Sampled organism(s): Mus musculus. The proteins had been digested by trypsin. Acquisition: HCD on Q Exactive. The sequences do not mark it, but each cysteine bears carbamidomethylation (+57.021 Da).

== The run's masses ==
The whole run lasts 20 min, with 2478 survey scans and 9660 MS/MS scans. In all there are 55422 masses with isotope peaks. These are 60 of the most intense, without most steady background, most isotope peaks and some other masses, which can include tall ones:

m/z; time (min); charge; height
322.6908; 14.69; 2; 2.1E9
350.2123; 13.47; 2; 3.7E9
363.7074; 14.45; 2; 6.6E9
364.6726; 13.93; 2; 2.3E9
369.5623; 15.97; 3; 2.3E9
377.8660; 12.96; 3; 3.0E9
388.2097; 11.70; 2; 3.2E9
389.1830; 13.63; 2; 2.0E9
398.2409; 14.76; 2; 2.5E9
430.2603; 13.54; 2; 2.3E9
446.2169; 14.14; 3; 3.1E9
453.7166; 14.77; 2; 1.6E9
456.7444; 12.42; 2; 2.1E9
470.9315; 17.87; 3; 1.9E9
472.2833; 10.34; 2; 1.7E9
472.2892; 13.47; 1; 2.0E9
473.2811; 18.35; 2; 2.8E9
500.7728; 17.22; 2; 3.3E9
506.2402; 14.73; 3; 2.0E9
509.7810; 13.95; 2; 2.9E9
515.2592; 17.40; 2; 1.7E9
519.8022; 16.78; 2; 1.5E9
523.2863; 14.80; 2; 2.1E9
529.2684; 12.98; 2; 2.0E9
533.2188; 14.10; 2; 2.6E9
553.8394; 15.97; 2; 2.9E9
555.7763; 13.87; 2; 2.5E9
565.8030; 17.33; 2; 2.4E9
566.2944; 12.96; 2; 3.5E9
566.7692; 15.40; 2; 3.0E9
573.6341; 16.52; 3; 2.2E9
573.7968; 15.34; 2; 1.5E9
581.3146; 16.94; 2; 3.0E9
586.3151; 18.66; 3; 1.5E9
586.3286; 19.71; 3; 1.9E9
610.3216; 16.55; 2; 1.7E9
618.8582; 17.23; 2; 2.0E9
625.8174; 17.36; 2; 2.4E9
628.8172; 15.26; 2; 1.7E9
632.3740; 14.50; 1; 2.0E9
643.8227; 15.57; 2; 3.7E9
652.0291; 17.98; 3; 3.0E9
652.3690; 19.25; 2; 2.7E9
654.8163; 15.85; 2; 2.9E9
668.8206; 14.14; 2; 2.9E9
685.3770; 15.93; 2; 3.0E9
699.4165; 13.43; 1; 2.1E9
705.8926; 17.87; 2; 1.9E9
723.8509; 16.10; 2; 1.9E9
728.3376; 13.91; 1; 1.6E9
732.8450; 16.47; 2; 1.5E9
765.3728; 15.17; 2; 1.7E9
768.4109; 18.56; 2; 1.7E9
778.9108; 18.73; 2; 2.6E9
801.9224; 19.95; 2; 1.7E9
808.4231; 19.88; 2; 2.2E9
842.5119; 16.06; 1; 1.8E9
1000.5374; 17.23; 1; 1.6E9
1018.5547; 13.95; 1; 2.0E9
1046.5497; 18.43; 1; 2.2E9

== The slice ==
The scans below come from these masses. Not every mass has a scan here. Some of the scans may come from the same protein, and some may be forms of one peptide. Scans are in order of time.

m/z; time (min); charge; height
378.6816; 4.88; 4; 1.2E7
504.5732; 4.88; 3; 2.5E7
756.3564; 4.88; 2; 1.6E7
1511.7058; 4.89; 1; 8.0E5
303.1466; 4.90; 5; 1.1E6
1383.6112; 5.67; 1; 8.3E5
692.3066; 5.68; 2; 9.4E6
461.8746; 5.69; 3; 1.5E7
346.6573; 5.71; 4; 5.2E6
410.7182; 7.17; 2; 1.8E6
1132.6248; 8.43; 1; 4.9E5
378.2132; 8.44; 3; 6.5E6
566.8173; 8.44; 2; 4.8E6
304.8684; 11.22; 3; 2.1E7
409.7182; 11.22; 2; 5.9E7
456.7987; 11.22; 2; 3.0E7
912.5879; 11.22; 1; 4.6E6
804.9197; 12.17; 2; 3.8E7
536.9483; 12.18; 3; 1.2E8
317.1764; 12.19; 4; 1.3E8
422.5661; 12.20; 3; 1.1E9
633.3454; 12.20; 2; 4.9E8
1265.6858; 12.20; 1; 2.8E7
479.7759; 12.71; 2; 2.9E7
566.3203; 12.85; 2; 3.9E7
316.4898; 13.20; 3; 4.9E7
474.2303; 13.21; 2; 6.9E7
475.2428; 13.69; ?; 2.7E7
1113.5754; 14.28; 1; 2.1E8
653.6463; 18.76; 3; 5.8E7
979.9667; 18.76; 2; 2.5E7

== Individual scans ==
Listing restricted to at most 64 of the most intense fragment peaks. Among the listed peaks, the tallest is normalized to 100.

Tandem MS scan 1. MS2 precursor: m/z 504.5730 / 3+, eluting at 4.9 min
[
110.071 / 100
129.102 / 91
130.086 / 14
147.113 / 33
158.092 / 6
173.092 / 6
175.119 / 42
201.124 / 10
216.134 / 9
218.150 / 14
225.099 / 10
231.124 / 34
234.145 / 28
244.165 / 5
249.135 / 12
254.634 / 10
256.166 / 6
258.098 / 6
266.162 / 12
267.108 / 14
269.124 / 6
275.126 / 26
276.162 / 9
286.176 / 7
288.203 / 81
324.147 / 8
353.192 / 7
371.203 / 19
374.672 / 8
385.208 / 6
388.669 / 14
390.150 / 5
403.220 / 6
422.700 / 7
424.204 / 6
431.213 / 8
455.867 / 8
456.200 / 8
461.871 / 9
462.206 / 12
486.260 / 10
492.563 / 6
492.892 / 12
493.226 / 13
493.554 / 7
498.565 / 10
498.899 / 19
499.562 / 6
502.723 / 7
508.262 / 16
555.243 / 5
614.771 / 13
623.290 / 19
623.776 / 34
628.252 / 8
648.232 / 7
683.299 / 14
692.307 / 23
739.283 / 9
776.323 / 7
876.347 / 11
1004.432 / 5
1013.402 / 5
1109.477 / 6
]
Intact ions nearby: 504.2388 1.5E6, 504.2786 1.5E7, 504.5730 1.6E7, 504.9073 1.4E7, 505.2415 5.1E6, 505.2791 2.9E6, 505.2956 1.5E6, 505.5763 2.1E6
Sequences that fit:
* KHHEDEIDHHSK | 0.99
Annotated peaks: 110.071 (Imm-H), 129.102 (y1-H2O), 130.086 (y1-NH3), 147.113 (y1), 216.134 (y2-H2O), 225.099 (internal-HS), 234.145 (y2), 249.135 (b2-NH3), 254.634 (y4 2+), 266.162 (b2), 267.108 (internal-HE), 275.126 (internal-HH), 324.147 (b5 2+), 353.192 (y3-H2O), 371.203 (y3), 385.208 (b3-H2O), 388.669 (b6 2+), 390.150 (internal-DHH), 403.220 (b3), 424.204 (y7-H2O 2+), 461.871 (y11 3+), 462.206 (y11 3+ isotope), 498.565 (precursor-H2O 3+), 498.899 (precursor-NH3 3+), 502.723 (b8 2+), 508.262 (y4), 555.243 (y9 2+), 614.771 (y10-H2O 2+), 623.290 (y5), 623.776 (y10 2+), 683.299 (b11 2+), 692.307 (y11 2+), 776.323 (b6), 1004.432 (b8), 1109.477 (y9)

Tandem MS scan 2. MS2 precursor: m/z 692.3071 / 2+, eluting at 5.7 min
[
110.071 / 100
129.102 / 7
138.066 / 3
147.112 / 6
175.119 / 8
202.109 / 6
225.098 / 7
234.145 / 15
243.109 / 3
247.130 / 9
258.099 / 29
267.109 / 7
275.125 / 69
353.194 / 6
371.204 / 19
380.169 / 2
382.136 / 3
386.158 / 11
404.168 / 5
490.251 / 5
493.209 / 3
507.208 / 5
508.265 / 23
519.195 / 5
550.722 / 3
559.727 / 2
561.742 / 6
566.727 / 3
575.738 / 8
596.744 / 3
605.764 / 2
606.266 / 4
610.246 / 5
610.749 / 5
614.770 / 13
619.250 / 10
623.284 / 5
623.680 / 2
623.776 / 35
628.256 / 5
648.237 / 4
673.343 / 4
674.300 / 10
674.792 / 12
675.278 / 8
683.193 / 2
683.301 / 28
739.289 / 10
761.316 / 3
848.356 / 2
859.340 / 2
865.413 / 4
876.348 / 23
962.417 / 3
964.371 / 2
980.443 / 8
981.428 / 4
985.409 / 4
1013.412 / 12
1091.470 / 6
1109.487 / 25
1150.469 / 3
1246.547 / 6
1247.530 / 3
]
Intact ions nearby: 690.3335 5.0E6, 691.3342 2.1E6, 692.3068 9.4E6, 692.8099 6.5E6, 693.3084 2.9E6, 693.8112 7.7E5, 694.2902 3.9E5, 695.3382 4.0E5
Against scan 1, this peptide measures about 128.10 Da lighter. Recurring here: scan 1's y1, y2, y3, y4, y5, y9 and y10 2+. Moved by the same mass, divided by the ion's charge: that scan's b3 to 275.125 (b2 here), b6 to 648.237 (b5 here), b8 to 876.348 (b7 here), b11 2+ to 619.250 (b10 2+ here).
Sequences that fit:
* HHEDEIDHHSK | 0.99
Annotated peaks: 110.071 (Imm-H), 129.102 (y1-H2O), 147.112 (y1), 225.098 (internal-HS), 234.145 (y2), 247.130 (a2), 267.109 (internal-HE), 275.125 (b2), 353.194 (y3-H2O), 371.204 (y3), 382.136 (internal-HED), 386.158 (b3-H2O), 404.168 (b3), 490.251 (y4-H2O), 507.208 (b8 2+), 508.265 (y4), 519.195 (b4), 566.727 (b9-H2O 2+), 575.738 (b9 2+), 606.266 (y5-NH3), 610.246 (b10-H2O 2+), 610.749 (b10-H2O 2+ isotope), 614.770 (y10-H2O 2+), 619.250 (b10 2+), 623.284 (y5), 623.776 (y10 2+), 648.237 (b5), 683.301 (precursor-H2O 2+), 761.316 (b6), 848.356 (a7), 865.413 (y7), 876.348 (b7), 980.443 (y8), 985.409 (a8), 1013.412 (b8), 1091.470 (y9-H2O), 1109.487 (y9), 1150.469 (b9), 1246.547 (y10)

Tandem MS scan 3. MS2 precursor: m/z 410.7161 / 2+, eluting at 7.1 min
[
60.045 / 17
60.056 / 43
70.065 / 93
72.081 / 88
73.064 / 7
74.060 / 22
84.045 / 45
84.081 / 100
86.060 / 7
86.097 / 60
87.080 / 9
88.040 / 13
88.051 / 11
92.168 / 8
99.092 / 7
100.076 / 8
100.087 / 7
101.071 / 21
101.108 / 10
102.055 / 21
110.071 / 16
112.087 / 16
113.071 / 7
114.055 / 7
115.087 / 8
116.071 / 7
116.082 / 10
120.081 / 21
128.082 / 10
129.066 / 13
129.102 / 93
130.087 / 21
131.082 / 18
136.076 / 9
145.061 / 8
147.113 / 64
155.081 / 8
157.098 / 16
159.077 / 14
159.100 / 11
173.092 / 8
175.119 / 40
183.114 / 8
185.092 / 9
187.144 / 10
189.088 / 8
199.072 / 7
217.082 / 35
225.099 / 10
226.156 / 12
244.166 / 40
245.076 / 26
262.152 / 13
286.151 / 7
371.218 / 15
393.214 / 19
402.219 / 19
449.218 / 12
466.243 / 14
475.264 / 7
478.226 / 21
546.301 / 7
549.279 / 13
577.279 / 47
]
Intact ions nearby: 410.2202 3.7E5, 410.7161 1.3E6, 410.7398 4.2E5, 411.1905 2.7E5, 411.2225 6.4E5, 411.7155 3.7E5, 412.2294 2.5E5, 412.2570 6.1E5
Sequences that fit: unassigned

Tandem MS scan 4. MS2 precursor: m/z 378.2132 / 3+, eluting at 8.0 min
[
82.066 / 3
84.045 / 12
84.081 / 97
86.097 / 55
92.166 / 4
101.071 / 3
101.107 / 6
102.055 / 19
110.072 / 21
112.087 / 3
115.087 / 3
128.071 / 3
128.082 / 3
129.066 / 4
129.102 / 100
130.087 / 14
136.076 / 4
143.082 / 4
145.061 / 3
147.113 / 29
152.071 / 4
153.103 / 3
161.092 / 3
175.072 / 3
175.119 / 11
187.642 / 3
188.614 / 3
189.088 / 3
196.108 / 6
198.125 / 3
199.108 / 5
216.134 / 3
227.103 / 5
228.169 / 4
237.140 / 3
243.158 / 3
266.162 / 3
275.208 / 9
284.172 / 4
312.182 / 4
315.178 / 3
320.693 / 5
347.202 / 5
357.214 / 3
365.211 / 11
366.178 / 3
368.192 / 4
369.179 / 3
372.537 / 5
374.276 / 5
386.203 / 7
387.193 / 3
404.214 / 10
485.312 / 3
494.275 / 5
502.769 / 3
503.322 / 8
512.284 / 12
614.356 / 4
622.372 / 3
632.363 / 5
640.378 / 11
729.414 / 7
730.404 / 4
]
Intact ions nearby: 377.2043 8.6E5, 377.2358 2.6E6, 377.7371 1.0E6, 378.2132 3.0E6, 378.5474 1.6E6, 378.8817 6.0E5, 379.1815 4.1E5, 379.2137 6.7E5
Sequences that fit:
* KSSTPEEVKK | 0.99
Annotated peaks: 84.045 (Imm-E-H2O), 84.081 (Imm-K-NH3), 101.107 (a1), 102.055 (Imm-E), 129.102 (y1-H2O), 130.087 (y1-NH3), 143.082 (b3-H2O 2+), 147.113 (y1), 187.642 (y3 2+), 198.125 (b2-H2O), 199.108 (b2-NH3), 216.134 (b2), 243.158 (y4-H2O 2+), 275.208 (y2), 357.214 (internal-EVK), 365.211 (y6 2+), 372.537 (precursor-NH3 3+), 374.276 (y3), 386.203 (b4-H2O), 404.214 (b4), 485.312 (y4-H2O), 502.769 (y9 2+), 503.322 (y4), 614.356 (y5-H2O), 632.363 (y5), 729.414 (y6)

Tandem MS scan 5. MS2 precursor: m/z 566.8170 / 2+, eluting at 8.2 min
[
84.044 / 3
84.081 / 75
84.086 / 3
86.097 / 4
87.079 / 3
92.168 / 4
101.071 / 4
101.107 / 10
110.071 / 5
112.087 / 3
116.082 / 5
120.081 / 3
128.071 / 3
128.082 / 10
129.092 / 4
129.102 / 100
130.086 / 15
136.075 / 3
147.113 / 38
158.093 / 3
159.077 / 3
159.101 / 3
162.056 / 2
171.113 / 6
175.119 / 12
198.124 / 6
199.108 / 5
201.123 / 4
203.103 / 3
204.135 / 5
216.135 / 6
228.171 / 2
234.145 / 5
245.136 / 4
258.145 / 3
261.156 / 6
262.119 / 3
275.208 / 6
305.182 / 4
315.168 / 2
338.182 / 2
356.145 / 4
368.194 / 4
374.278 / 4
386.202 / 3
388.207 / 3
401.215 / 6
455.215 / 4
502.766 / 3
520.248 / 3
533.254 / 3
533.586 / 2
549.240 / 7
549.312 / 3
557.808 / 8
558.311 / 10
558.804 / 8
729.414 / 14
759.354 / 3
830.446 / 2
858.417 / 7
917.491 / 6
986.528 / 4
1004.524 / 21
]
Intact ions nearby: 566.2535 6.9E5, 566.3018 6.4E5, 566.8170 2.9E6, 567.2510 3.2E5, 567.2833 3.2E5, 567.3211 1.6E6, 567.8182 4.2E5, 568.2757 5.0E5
The same neutral mass as scan 4, in a different charge state and at about the same time. The peaks in common include scan 4's b2, y1, y2, y3, y6 and y9 2+.
Sequences that fit:
* KSSTPEEVKK | 0.99
Annotated peaks: 84.044 (Imm-E-H2O), 84.081 (Imm-K-NH3), 101.107 (a1), 129.102 (y1-H2O), 130.086 (y1-NH3), 147.113 (y1), 198.124 (b2-H2O), 199.108 (b2-NH3), 216.135 (b2), 275.208 (y2), 356.145 (internal-PEE), 374.278 (y3), 386.202 (b4-H2O), 455.215 (internal-PEEV), 502.766 (y9 2+), 557.808 (precursor-H2O 2+), 558.311 (precursor-H2O 2+ isotope), 729.414 (y6), 759.354 (b7), 858.417 (b8), 917.491 (y8), 986.528 (b9), 1004.524 (y9)

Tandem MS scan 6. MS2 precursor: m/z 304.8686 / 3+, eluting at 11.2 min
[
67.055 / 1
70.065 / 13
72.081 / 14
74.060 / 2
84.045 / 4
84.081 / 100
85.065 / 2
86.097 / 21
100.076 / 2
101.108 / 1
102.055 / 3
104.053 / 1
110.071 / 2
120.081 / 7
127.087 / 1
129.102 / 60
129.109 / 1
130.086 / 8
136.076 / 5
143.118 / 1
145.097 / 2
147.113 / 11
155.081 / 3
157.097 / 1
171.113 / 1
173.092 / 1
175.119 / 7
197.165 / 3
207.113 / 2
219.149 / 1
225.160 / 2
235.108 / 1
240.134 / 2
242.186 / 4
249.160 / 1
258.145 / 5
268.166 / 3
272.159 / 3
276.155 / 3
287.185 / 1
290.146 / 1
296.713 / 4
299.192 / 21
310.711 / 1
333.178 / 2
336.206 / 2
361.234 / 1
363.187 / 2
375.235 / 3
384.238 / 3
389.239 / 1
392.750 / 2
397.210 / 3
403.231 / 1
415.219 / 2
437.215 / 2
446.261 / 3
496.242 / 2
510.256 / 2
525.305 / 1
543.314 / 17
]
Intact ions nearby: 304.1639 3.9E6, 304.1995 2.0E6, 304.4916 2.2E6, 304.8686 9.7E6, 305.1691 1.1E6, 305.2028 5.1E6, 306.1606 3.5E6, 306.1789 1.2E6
Sequences that fit:
* KLKPGLEK | 0.99
Annotated peaks: 70.065 (Imm-P), 74.060 (y1 2+), 84.045 (Imm-E-H2O), 84.081 (Imm-K-NH3), 86.097 (Imm-L/I), 101.108 (a1), 102.055 (Imm-E), 129.102 (y1-H2O), 130.086 (y1-NH3), 147.113 (y1), 225.160 (b2-NH3), 242.186 (b2), 258.145 (y2-H2O), 268.166 (internal-PGL), 272.159 (y5 2+), 276.155 (y2), 299.192 (precursor-NH3 3+), 310.711 (b6-NH3 2+), 336.206 (y6 2+), 375.235 (b7-NH3 2+), 384.238 (y7-NH3 2+), 389.239 (y3), 392.750 (y7 2+), 397.210 (internal-PGLE), 446.261 (y4), 525.305 (y5-H2O), 543.314 (y5)

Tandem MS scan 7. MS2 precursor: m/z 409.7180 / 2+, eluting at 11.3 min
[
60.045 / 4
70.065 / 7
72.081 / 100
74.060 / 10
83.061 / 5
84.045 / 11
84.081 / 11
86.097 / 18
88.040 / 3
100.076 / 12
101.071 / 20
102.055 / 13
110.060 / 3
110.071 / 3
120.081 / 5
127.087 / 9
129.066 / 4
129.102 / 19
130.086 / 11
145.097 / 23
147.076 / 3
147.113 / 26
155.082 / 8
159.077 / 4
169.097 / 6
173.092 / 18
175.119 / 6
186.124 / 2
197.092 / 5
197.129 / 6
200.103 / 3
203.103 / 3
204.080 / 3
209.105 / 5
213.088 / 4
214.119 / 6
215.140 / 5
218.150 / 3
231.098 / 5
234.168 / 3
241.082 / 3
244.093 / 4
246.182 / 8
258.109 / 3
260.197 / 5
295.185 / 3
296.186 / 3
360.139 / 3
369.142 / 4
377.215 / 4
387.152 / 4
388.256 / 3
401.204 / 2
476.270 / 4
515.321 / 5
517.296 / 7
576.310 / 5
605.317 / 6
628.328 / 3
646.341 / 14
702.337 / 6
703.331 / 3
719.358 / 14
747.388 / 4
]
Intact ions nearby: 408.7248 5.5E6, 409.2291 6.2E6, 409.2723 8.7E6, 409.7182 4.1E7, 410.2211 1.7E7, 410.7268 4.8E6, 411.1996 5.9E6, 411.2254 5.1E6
Sequences that fit:
* VNETEVK | 0.90
Annotated peaks: 72.081 (Imm-V), 74.060 (Imm-T), 84.045 (Imm-E-H2O), 84.081 (Imm-K-NH3), 102.055 (Imm-E), 129.102 (y1-H2O), 130.086 (y1-NH3), 147.113 (y1), 186.124 (a2), 197.092 (b2-NH3), 214.119 (b2), 246.182 (y2), 360.139 (internal-ETE), 401.204 (precursor-NH3 2+), 476.270 (y4), 605.317 (y5), 702.337 (y6-NH3), 719.358 (y6)
Another precursor seems to contribute: ATEEQLK, 2+, precursor 409.72. Ions: 173.092 (b2), 260.197 (y2), 388.256 (y3), 517.296 (y4), 646.341 (y5), 747.388 (y6)

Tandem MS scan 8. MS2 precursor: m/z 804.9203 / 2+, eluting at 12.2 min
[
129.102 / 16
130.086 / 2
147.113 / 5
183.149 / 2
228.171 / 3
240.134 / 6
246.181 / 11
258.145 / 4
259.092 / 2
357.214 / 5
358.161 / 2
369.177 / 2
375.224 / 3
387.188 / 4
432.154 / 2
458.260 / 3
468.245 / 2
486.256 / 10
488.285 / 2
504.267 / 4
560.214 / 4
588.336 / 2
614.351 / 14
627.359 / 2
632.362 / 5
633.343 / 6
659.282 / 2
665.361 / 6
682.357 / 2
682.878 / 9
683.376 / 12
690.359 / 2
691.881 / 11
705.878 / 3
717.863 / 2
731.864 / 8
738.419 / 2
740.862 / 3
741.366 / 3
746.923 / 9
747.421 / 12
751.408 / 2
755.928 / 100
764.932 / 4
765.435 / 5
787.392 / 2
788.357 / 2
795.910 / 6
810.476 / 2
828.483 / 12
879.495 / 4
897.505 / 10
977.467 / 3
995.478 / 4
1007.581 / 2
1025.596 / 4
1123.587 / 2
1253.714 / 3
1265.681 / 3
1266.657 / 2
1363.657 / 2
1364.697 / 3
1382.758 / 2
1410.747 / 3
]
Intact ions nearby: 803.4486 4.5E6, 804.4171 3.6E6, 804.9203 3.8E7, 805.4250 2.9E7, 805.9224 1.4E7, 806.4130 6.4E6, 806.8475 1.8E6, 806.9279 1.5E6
Sequences that fit:
* KVEEKLYWQGNSK | 0.90
Annotated peaks: 129.102 (y1-H2O), 130.086 (y1-NH3), 147.113 (y1), 228.171 (b2), 357.214 (b3), 458.260 (a4), 468.245 (b4-H2O), 486.256 (b4), 614.351 (b5), 731.864 (b12 2+), 795.910 (precursor-H2O 2+), 1123.587 (y9), 1363.657 (y11-H2O)

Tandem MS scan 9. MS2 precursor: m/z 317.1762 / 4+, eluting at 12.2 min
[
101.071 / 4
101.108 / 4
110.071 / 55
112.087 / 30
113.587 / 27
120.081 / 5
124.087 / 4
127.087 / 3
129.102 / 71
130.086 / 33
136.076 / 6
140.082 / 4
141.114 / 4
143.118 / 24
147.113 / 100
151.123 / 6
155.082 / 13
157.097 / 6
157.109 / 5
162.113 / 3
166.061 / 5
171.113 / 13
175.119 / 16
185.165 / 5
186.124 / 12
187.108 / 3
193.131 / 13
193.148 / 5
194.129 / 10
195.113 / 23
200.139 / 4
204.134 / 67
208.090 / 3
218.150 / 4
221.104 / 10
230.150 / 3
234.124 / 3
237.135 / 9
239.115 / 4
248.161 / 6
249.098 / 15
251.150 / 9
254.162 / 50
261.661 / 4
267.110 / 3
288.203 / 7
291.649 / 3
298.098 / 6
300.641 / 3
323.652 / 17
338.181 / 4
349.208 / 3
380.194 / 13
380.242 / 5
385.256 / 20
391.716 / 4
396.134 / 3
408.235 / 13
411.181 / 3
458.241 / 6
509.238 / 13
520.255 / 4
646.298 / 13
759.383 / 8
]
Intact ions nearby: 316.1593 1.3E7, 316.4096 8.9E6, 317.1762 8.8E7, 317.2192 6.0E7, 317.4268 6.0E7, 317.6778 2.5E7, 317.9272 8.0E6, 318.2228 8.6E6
Sequences that fit:
* RPPGVLHCTTK | 0.99
Annotated peaks: 101.108 (Imm-K), 110.071 (Imm-H), 112.087 (Imm-R-NH3), 127.087 (internal-PG-CO), 129.102 (y1-H2O), 130.086 (y1-NH3), 147.113 (y1), 155.082 (internal-PG), 157.097 (internal-GV), 195.113 (internal-PP), 230.150 (y2-H2O), 237.135 (b2-NH3), 248.161 (y2), 251.150 (internal-LH), 254.162 (b2), 298.098 (internal-HC), 323.652 (y5 2+), 338.181 (y9 3+), 349.208 (y3), 380.194 (y6 2+), 380.242 (a4), 408.235 (b4), 411.181 (internal-LHC), 458.241 (y8 2+), 509.238 (y4), 646.298 (y5), 759.383 (y6)

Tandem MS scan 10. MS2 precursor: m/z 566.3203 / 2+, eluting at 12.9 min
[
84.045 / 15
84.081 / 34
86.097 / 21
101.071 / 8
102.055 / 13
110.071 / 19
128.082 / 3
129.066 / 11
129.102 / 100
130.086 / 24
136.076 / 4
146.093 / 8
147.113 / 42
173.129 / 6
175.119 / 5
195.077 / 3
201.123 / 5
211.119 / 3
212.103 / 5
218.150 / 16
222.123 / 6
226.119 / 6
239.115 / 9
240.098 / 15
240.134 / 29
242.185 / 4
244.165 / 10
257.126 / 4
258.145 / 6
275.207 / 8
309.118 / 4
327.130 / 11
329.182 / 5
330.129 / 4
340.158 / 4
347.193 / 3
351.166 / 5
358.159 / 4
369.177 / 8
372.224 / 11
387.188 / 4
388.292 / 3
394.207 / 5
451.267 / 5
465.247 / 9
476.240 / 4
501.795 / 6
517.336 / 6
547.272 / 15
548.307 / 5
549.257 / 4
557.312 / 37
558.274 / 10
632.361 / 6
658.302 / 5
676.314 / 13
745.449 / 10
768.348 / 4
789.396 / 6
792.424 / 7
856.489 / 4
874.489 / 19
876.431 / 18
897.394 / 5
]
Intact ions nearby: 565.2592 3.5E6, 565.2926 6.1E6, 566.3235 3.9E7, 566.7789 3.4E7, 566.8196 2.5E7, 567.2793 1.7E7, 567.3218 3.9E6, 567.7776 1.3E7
Sequences that fit:
* EKELDELKK | 0.99
Annotated peaks: 84.045 (Imm-E-H2O), 84.081 (Imm-K-NH3), 86.097 (Imm-L/I), 102.055 (a1), 129.102 (y1-H2O), 130.086 (y1-NH3), 147.113 (y1), 240.134 (b2-H2O), 258.145 (b2), 275.207 (y2), 358.159 (internal-ELD), 369.177 (b3-H2O), 387.188 (b3), 388.292 (y3), 501.795 (y8 2+), 517.336 (y4), 557.312 (precursor-H2O 2+), 632.361 (y5), 745.449 (y6), 874.489 (y7)

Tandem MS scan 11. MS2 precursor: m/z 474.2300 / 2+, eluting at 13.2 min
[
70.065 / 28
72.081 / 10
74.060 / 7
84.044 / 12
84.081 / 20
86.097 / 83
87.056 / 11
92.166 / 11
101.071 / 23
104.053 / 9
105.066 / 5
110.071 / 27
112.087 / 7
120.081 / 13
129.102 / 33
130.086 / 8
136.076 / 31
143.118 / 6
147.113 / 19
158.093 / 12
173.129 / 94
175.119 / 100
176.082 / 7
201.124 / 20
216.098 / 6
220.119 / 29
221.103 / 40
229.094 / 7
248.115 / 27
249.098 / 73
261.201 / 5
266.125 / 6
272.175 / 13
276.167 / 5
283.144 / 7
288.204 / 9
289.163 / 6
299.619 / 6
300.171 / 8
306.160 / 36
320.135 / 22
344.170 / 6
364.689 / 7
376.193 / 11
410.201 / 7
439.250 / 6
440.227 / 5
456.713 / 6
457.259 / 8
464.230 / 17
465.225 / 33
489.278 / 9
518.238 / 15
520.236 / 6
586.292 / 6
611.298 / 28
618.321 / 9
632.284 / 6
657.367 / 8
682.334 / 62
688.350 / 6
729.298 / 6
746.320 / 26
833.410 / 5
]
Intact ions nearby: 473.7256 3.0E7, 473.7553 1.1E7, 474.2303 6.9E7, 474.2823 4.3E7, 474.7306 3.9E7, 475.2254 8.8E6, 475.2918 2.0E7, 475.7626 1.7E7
Sequences that fit:
* QHAFSMAR | 0.99
Annotated peaks: 84.044 (Imm-Q-NH3), 101.071 (a1), 104.053 (Imm-M), 110.071 (Imm-H), 112.087 (Imm-R-NH3), 120.081 (Imm-F), 158.093 (y1-NH3), 175.119 (y1), 248.115 (b2-H2O), 249.098 (b2-NH3), 266.125 (b2), 320.135 (b3-NH3), 410.201 (y7 2+), 464.230 (y4), 465.225 (precursor-H2O 2+), 611.298 (y5), 682.334 (y6)
Another precursor seems to contribute: LSEELSGGR, 2+, precursor 474.25. Ions: 201.124 (b2), 289.163 (y3), 376.193 (y4), 489.278 (y5), 618.321 (y6)

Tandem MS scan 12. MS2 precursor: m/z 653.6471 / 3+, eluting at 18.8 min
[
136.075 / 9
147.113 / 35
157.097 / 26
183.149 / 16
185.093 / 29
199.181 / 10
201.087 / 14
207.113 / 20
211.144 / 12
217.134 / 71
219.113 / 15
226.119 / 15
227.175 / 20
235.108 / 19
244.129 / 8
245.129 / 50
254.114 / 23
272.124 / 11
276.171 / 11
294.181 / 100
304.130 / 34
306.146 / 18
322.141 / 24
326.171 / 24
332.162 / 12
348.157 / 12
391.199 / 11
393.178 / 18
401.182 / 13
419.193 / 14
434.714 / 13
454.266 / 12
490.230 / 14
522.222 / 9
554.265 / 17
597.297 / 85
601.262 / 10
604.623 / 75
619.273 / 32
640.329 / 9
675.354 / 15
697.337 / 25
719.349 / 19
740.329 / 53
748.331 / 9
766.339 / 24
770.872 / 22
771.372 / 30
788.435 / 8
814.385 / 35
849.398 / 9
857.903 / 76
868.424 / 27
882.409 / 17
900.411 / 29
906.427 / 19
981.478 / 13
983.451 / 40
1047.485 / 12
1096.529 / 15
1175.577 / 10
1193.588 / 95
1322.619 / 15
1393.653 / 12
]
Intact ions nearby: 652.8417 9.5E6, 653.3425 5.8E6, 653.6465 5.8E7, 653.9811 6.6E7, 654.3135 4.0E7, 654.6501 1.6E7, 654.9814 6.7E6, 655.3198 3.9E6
Sequences that fit:
* FPSSFAEPLDKGEMEFK | 0.99
Annotated peaks: 147.113 (y1), 157.097 (internal-PS-CO), 183.149 (internal-PL-CO), 185.093 (internal-PS), 201.087 (internal-AE), 207.113 (internal-SF-CO), 211.144 (internal-PL), 217.134 (a2), 219.113 (internal-FA), 235.108 (internal-SF), 244.129 (internal-DK), 245.129 (b2), 254.114 (internal-PSS-H2O), 272.124 (internal-PSS), 276.171 (y2-H2O), 294.181 (y2), 304.130 (internal-SSF-H2O), 306.146 (internal-SFA), 322.141 (internal-SSF), 326.171 (internal-PLD), 332.162 (b3), 348.157 (internal-FAE), 391.199 (a4), 393.178 (internal-SSFA), 401.182 (b4-H2O), 419.193 (b4), 434.714 (y7 2+), 454.266 (internal-PLDK), 490.230 (internal-PSSFA), 554.265 (y4), 597.297 (y10 2+), 604.623 (y16 3+), 619.273 (internal-PSSFAE), 640.329 (internal-PLDKGE), 697.337 (y12 2+), 740.329 (y6), 748.331 (b7-H2O), 766.339 (b7), 770.872 (y13 2+), 771.372 (y13 2+ isotope), 814.385 (y14 2+), 849.398 (y15-NH3 2+), 857.903 (y15 2+), 868.424 (y7), 906.427 (y16 2+), 983.451 (y8), 1096.529 (y9), 1175.577 (y10-H2O), 1193.588 (y10), 1322.619 (y11)

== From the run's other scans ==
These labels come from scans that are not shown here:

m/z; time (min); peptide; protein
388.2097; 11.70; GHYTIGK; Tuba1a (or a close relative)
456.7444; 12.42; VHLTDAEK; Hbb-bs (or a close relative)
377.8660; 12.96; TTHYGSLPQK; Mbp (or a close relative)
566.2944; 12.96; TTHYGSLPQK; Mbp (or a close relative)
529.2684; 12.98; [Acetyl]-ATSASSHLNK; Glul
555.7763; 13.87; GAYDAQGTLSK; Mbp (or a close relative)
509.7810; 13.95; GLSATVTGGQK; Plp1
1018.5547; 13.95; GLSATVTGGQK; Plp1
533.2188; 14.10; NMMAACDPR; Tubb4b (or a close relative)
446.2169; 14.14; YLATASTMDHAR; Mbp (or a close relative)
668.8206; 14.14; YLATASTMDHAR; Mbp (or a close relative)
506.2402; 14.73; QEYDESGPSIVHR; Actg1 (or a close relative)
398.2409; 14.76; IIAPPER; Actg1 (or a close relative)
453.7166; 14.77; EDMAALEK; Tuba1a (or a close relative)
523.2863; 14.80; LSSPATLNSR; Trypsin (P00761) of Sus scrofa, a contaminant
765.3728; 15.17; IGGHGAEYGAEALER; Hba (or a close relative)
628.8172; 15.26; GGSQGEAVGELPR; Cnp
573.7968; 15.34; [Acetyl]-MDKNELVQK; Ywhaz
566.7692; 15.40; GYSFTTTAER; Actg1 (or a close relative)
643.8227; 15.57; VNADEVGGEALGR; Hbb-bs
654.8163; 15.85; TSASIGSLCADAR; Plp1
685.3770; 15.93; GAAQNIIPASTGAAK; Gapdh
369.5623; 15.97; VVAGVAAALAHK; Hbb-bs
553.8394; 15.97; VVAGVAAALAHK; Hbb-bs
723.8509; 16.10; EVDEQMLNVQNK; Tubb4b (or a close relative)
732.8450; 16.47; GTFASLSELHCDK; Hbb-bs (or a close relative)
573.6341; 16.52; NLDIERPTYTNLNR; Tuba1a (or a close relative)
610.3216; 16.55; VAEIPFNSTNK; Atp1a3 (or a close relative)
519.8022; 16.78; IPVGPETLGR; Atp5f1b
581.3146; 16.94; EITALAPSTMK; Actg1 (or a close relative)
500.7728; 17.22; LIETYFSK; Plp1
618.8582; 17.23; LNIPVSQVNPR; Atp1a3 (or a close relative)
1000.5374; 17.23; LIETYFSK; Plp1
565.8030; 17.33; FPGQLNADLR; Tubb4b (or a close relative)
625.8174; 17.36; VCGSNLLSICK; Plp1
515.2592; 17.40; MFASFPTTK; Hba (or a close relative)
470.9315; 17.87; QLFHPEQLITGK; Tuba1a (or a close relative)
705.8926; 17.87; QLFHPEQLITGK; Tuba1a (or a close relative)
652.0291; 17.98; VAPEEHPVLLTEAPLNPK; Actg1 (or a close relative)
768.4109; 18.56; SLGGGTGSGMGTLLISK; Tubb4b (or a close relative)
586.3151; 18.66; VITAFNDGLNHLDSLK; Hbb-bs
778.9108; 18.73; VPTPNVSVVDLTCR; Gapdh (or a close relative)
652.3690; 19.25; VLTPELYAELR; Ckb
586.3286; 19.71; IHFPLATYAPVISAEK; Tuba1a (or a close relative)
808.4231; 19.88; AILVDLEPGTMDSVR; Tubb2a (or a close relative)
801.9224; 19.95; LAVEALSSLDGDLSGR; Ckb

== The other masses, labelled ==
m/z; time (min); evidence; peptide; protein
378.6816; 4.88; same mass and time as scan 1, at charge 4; KHHEDEIDHHSK; Atp5if1
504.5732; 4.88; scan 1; KHHEDEIDHHSK; Atp5if1
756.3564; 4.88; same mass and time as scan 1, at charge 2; KHHEDEIDHHSK; Atp5if1
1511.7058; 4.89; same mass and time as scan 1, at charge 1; KHHEDEIDHHSK; Atp5if1
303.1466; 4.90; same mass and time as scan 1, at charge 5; KHHEDEIDHHSK; Atp5if1
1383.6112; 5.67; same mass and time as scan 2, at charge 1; HHEDEIDHHSK; Atp5if1
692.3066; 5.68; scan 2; HHEDEIDHHSK; Atp5if1
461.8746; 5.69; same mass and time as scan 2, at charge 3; HHEDEIDHHSK; Atp5if1
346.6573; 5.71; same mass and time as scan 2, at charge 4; HHEDEIDHHSK; Atp5if1
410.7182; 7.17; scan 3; unassigned; -
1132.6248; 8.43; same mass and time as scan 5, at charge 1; KSSTPEEVKK; Cfl1
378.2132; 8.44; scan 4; KSSTPEEVKK; Cfl1
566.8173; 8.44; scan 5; KSSTPEEVKK; Cfl1
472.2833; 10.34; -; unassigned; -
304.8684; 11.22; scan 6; KLKPGLEK; Cnp
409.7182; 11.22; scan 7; VNETEVK; Map2
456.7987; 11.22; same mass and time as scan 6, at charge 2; KLKPGLEK; Cnp
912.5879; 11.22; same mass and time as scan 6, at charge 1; KLKPGLEK; Cnp
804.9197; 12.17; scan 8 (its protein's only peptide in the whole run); KVEEKLYWQGNSK; Chrm5 (rests on one peptide)
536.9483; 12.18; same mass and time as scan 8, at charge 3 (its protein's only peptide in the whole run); KVEEKLYWQGNSK; Chrm5 (rests on one peptide)
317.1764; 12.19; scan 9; RPPGVLHCTTK; Cnp
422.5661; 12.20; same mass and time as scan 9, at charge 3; RPPGVLHCTTK; Cnp
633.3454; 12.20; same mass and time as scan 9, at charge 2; RPPGVLHCTTK; Cnp
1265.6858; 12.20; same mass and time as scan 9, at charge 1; RPPGVLHCTTK; Cnp
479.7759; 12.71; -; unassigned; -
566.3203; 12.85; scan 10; EKELDELKK; Atp1a2
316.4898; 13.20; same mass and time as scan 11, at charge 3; QHAFSMAR; Syn1
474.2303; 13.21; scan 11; QHAFSMAR; Syn1
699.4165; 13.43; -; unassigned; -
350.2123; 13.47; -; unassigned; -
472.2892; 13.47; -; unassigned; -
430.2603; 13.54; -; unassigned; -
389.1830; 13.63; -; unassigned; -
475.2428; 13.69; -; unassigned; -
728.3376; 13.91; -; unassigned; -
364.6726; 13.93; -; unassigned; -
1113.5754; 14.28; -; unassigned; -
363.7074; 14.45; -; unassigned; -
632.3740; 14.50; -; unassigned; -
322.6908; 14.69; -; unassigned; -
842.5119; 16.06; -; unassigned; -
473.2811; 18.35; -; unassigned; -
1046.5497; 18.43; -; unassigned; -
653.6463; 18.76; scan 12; FPSSFAEPLDKGEMEFK; Map2
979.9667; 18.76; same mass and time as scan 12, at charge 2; FPSSFAEPLDKGEMEFK; Map2

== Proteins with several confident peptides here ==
- Scans 1 and 2: 2 peptides of ATPase inhibitor, mitochondrial (Atp5if1, O35143). These scans cover residues 72-83 of its 106 residues.
- Scans 6 and 9: 2 peptides of 2',3'-cyclic-nucleotide 3'-phosphodiesterase (Cnp, P16330). These scans cover residues 175-182 and 244-254 of its 420 residues.
- Scans 7 and 12: 2 peptides of Microtubule-associated protein 2 (Map2, P20357). These scans cover residues 167-183 and 1111-1117 of its 1828 residues.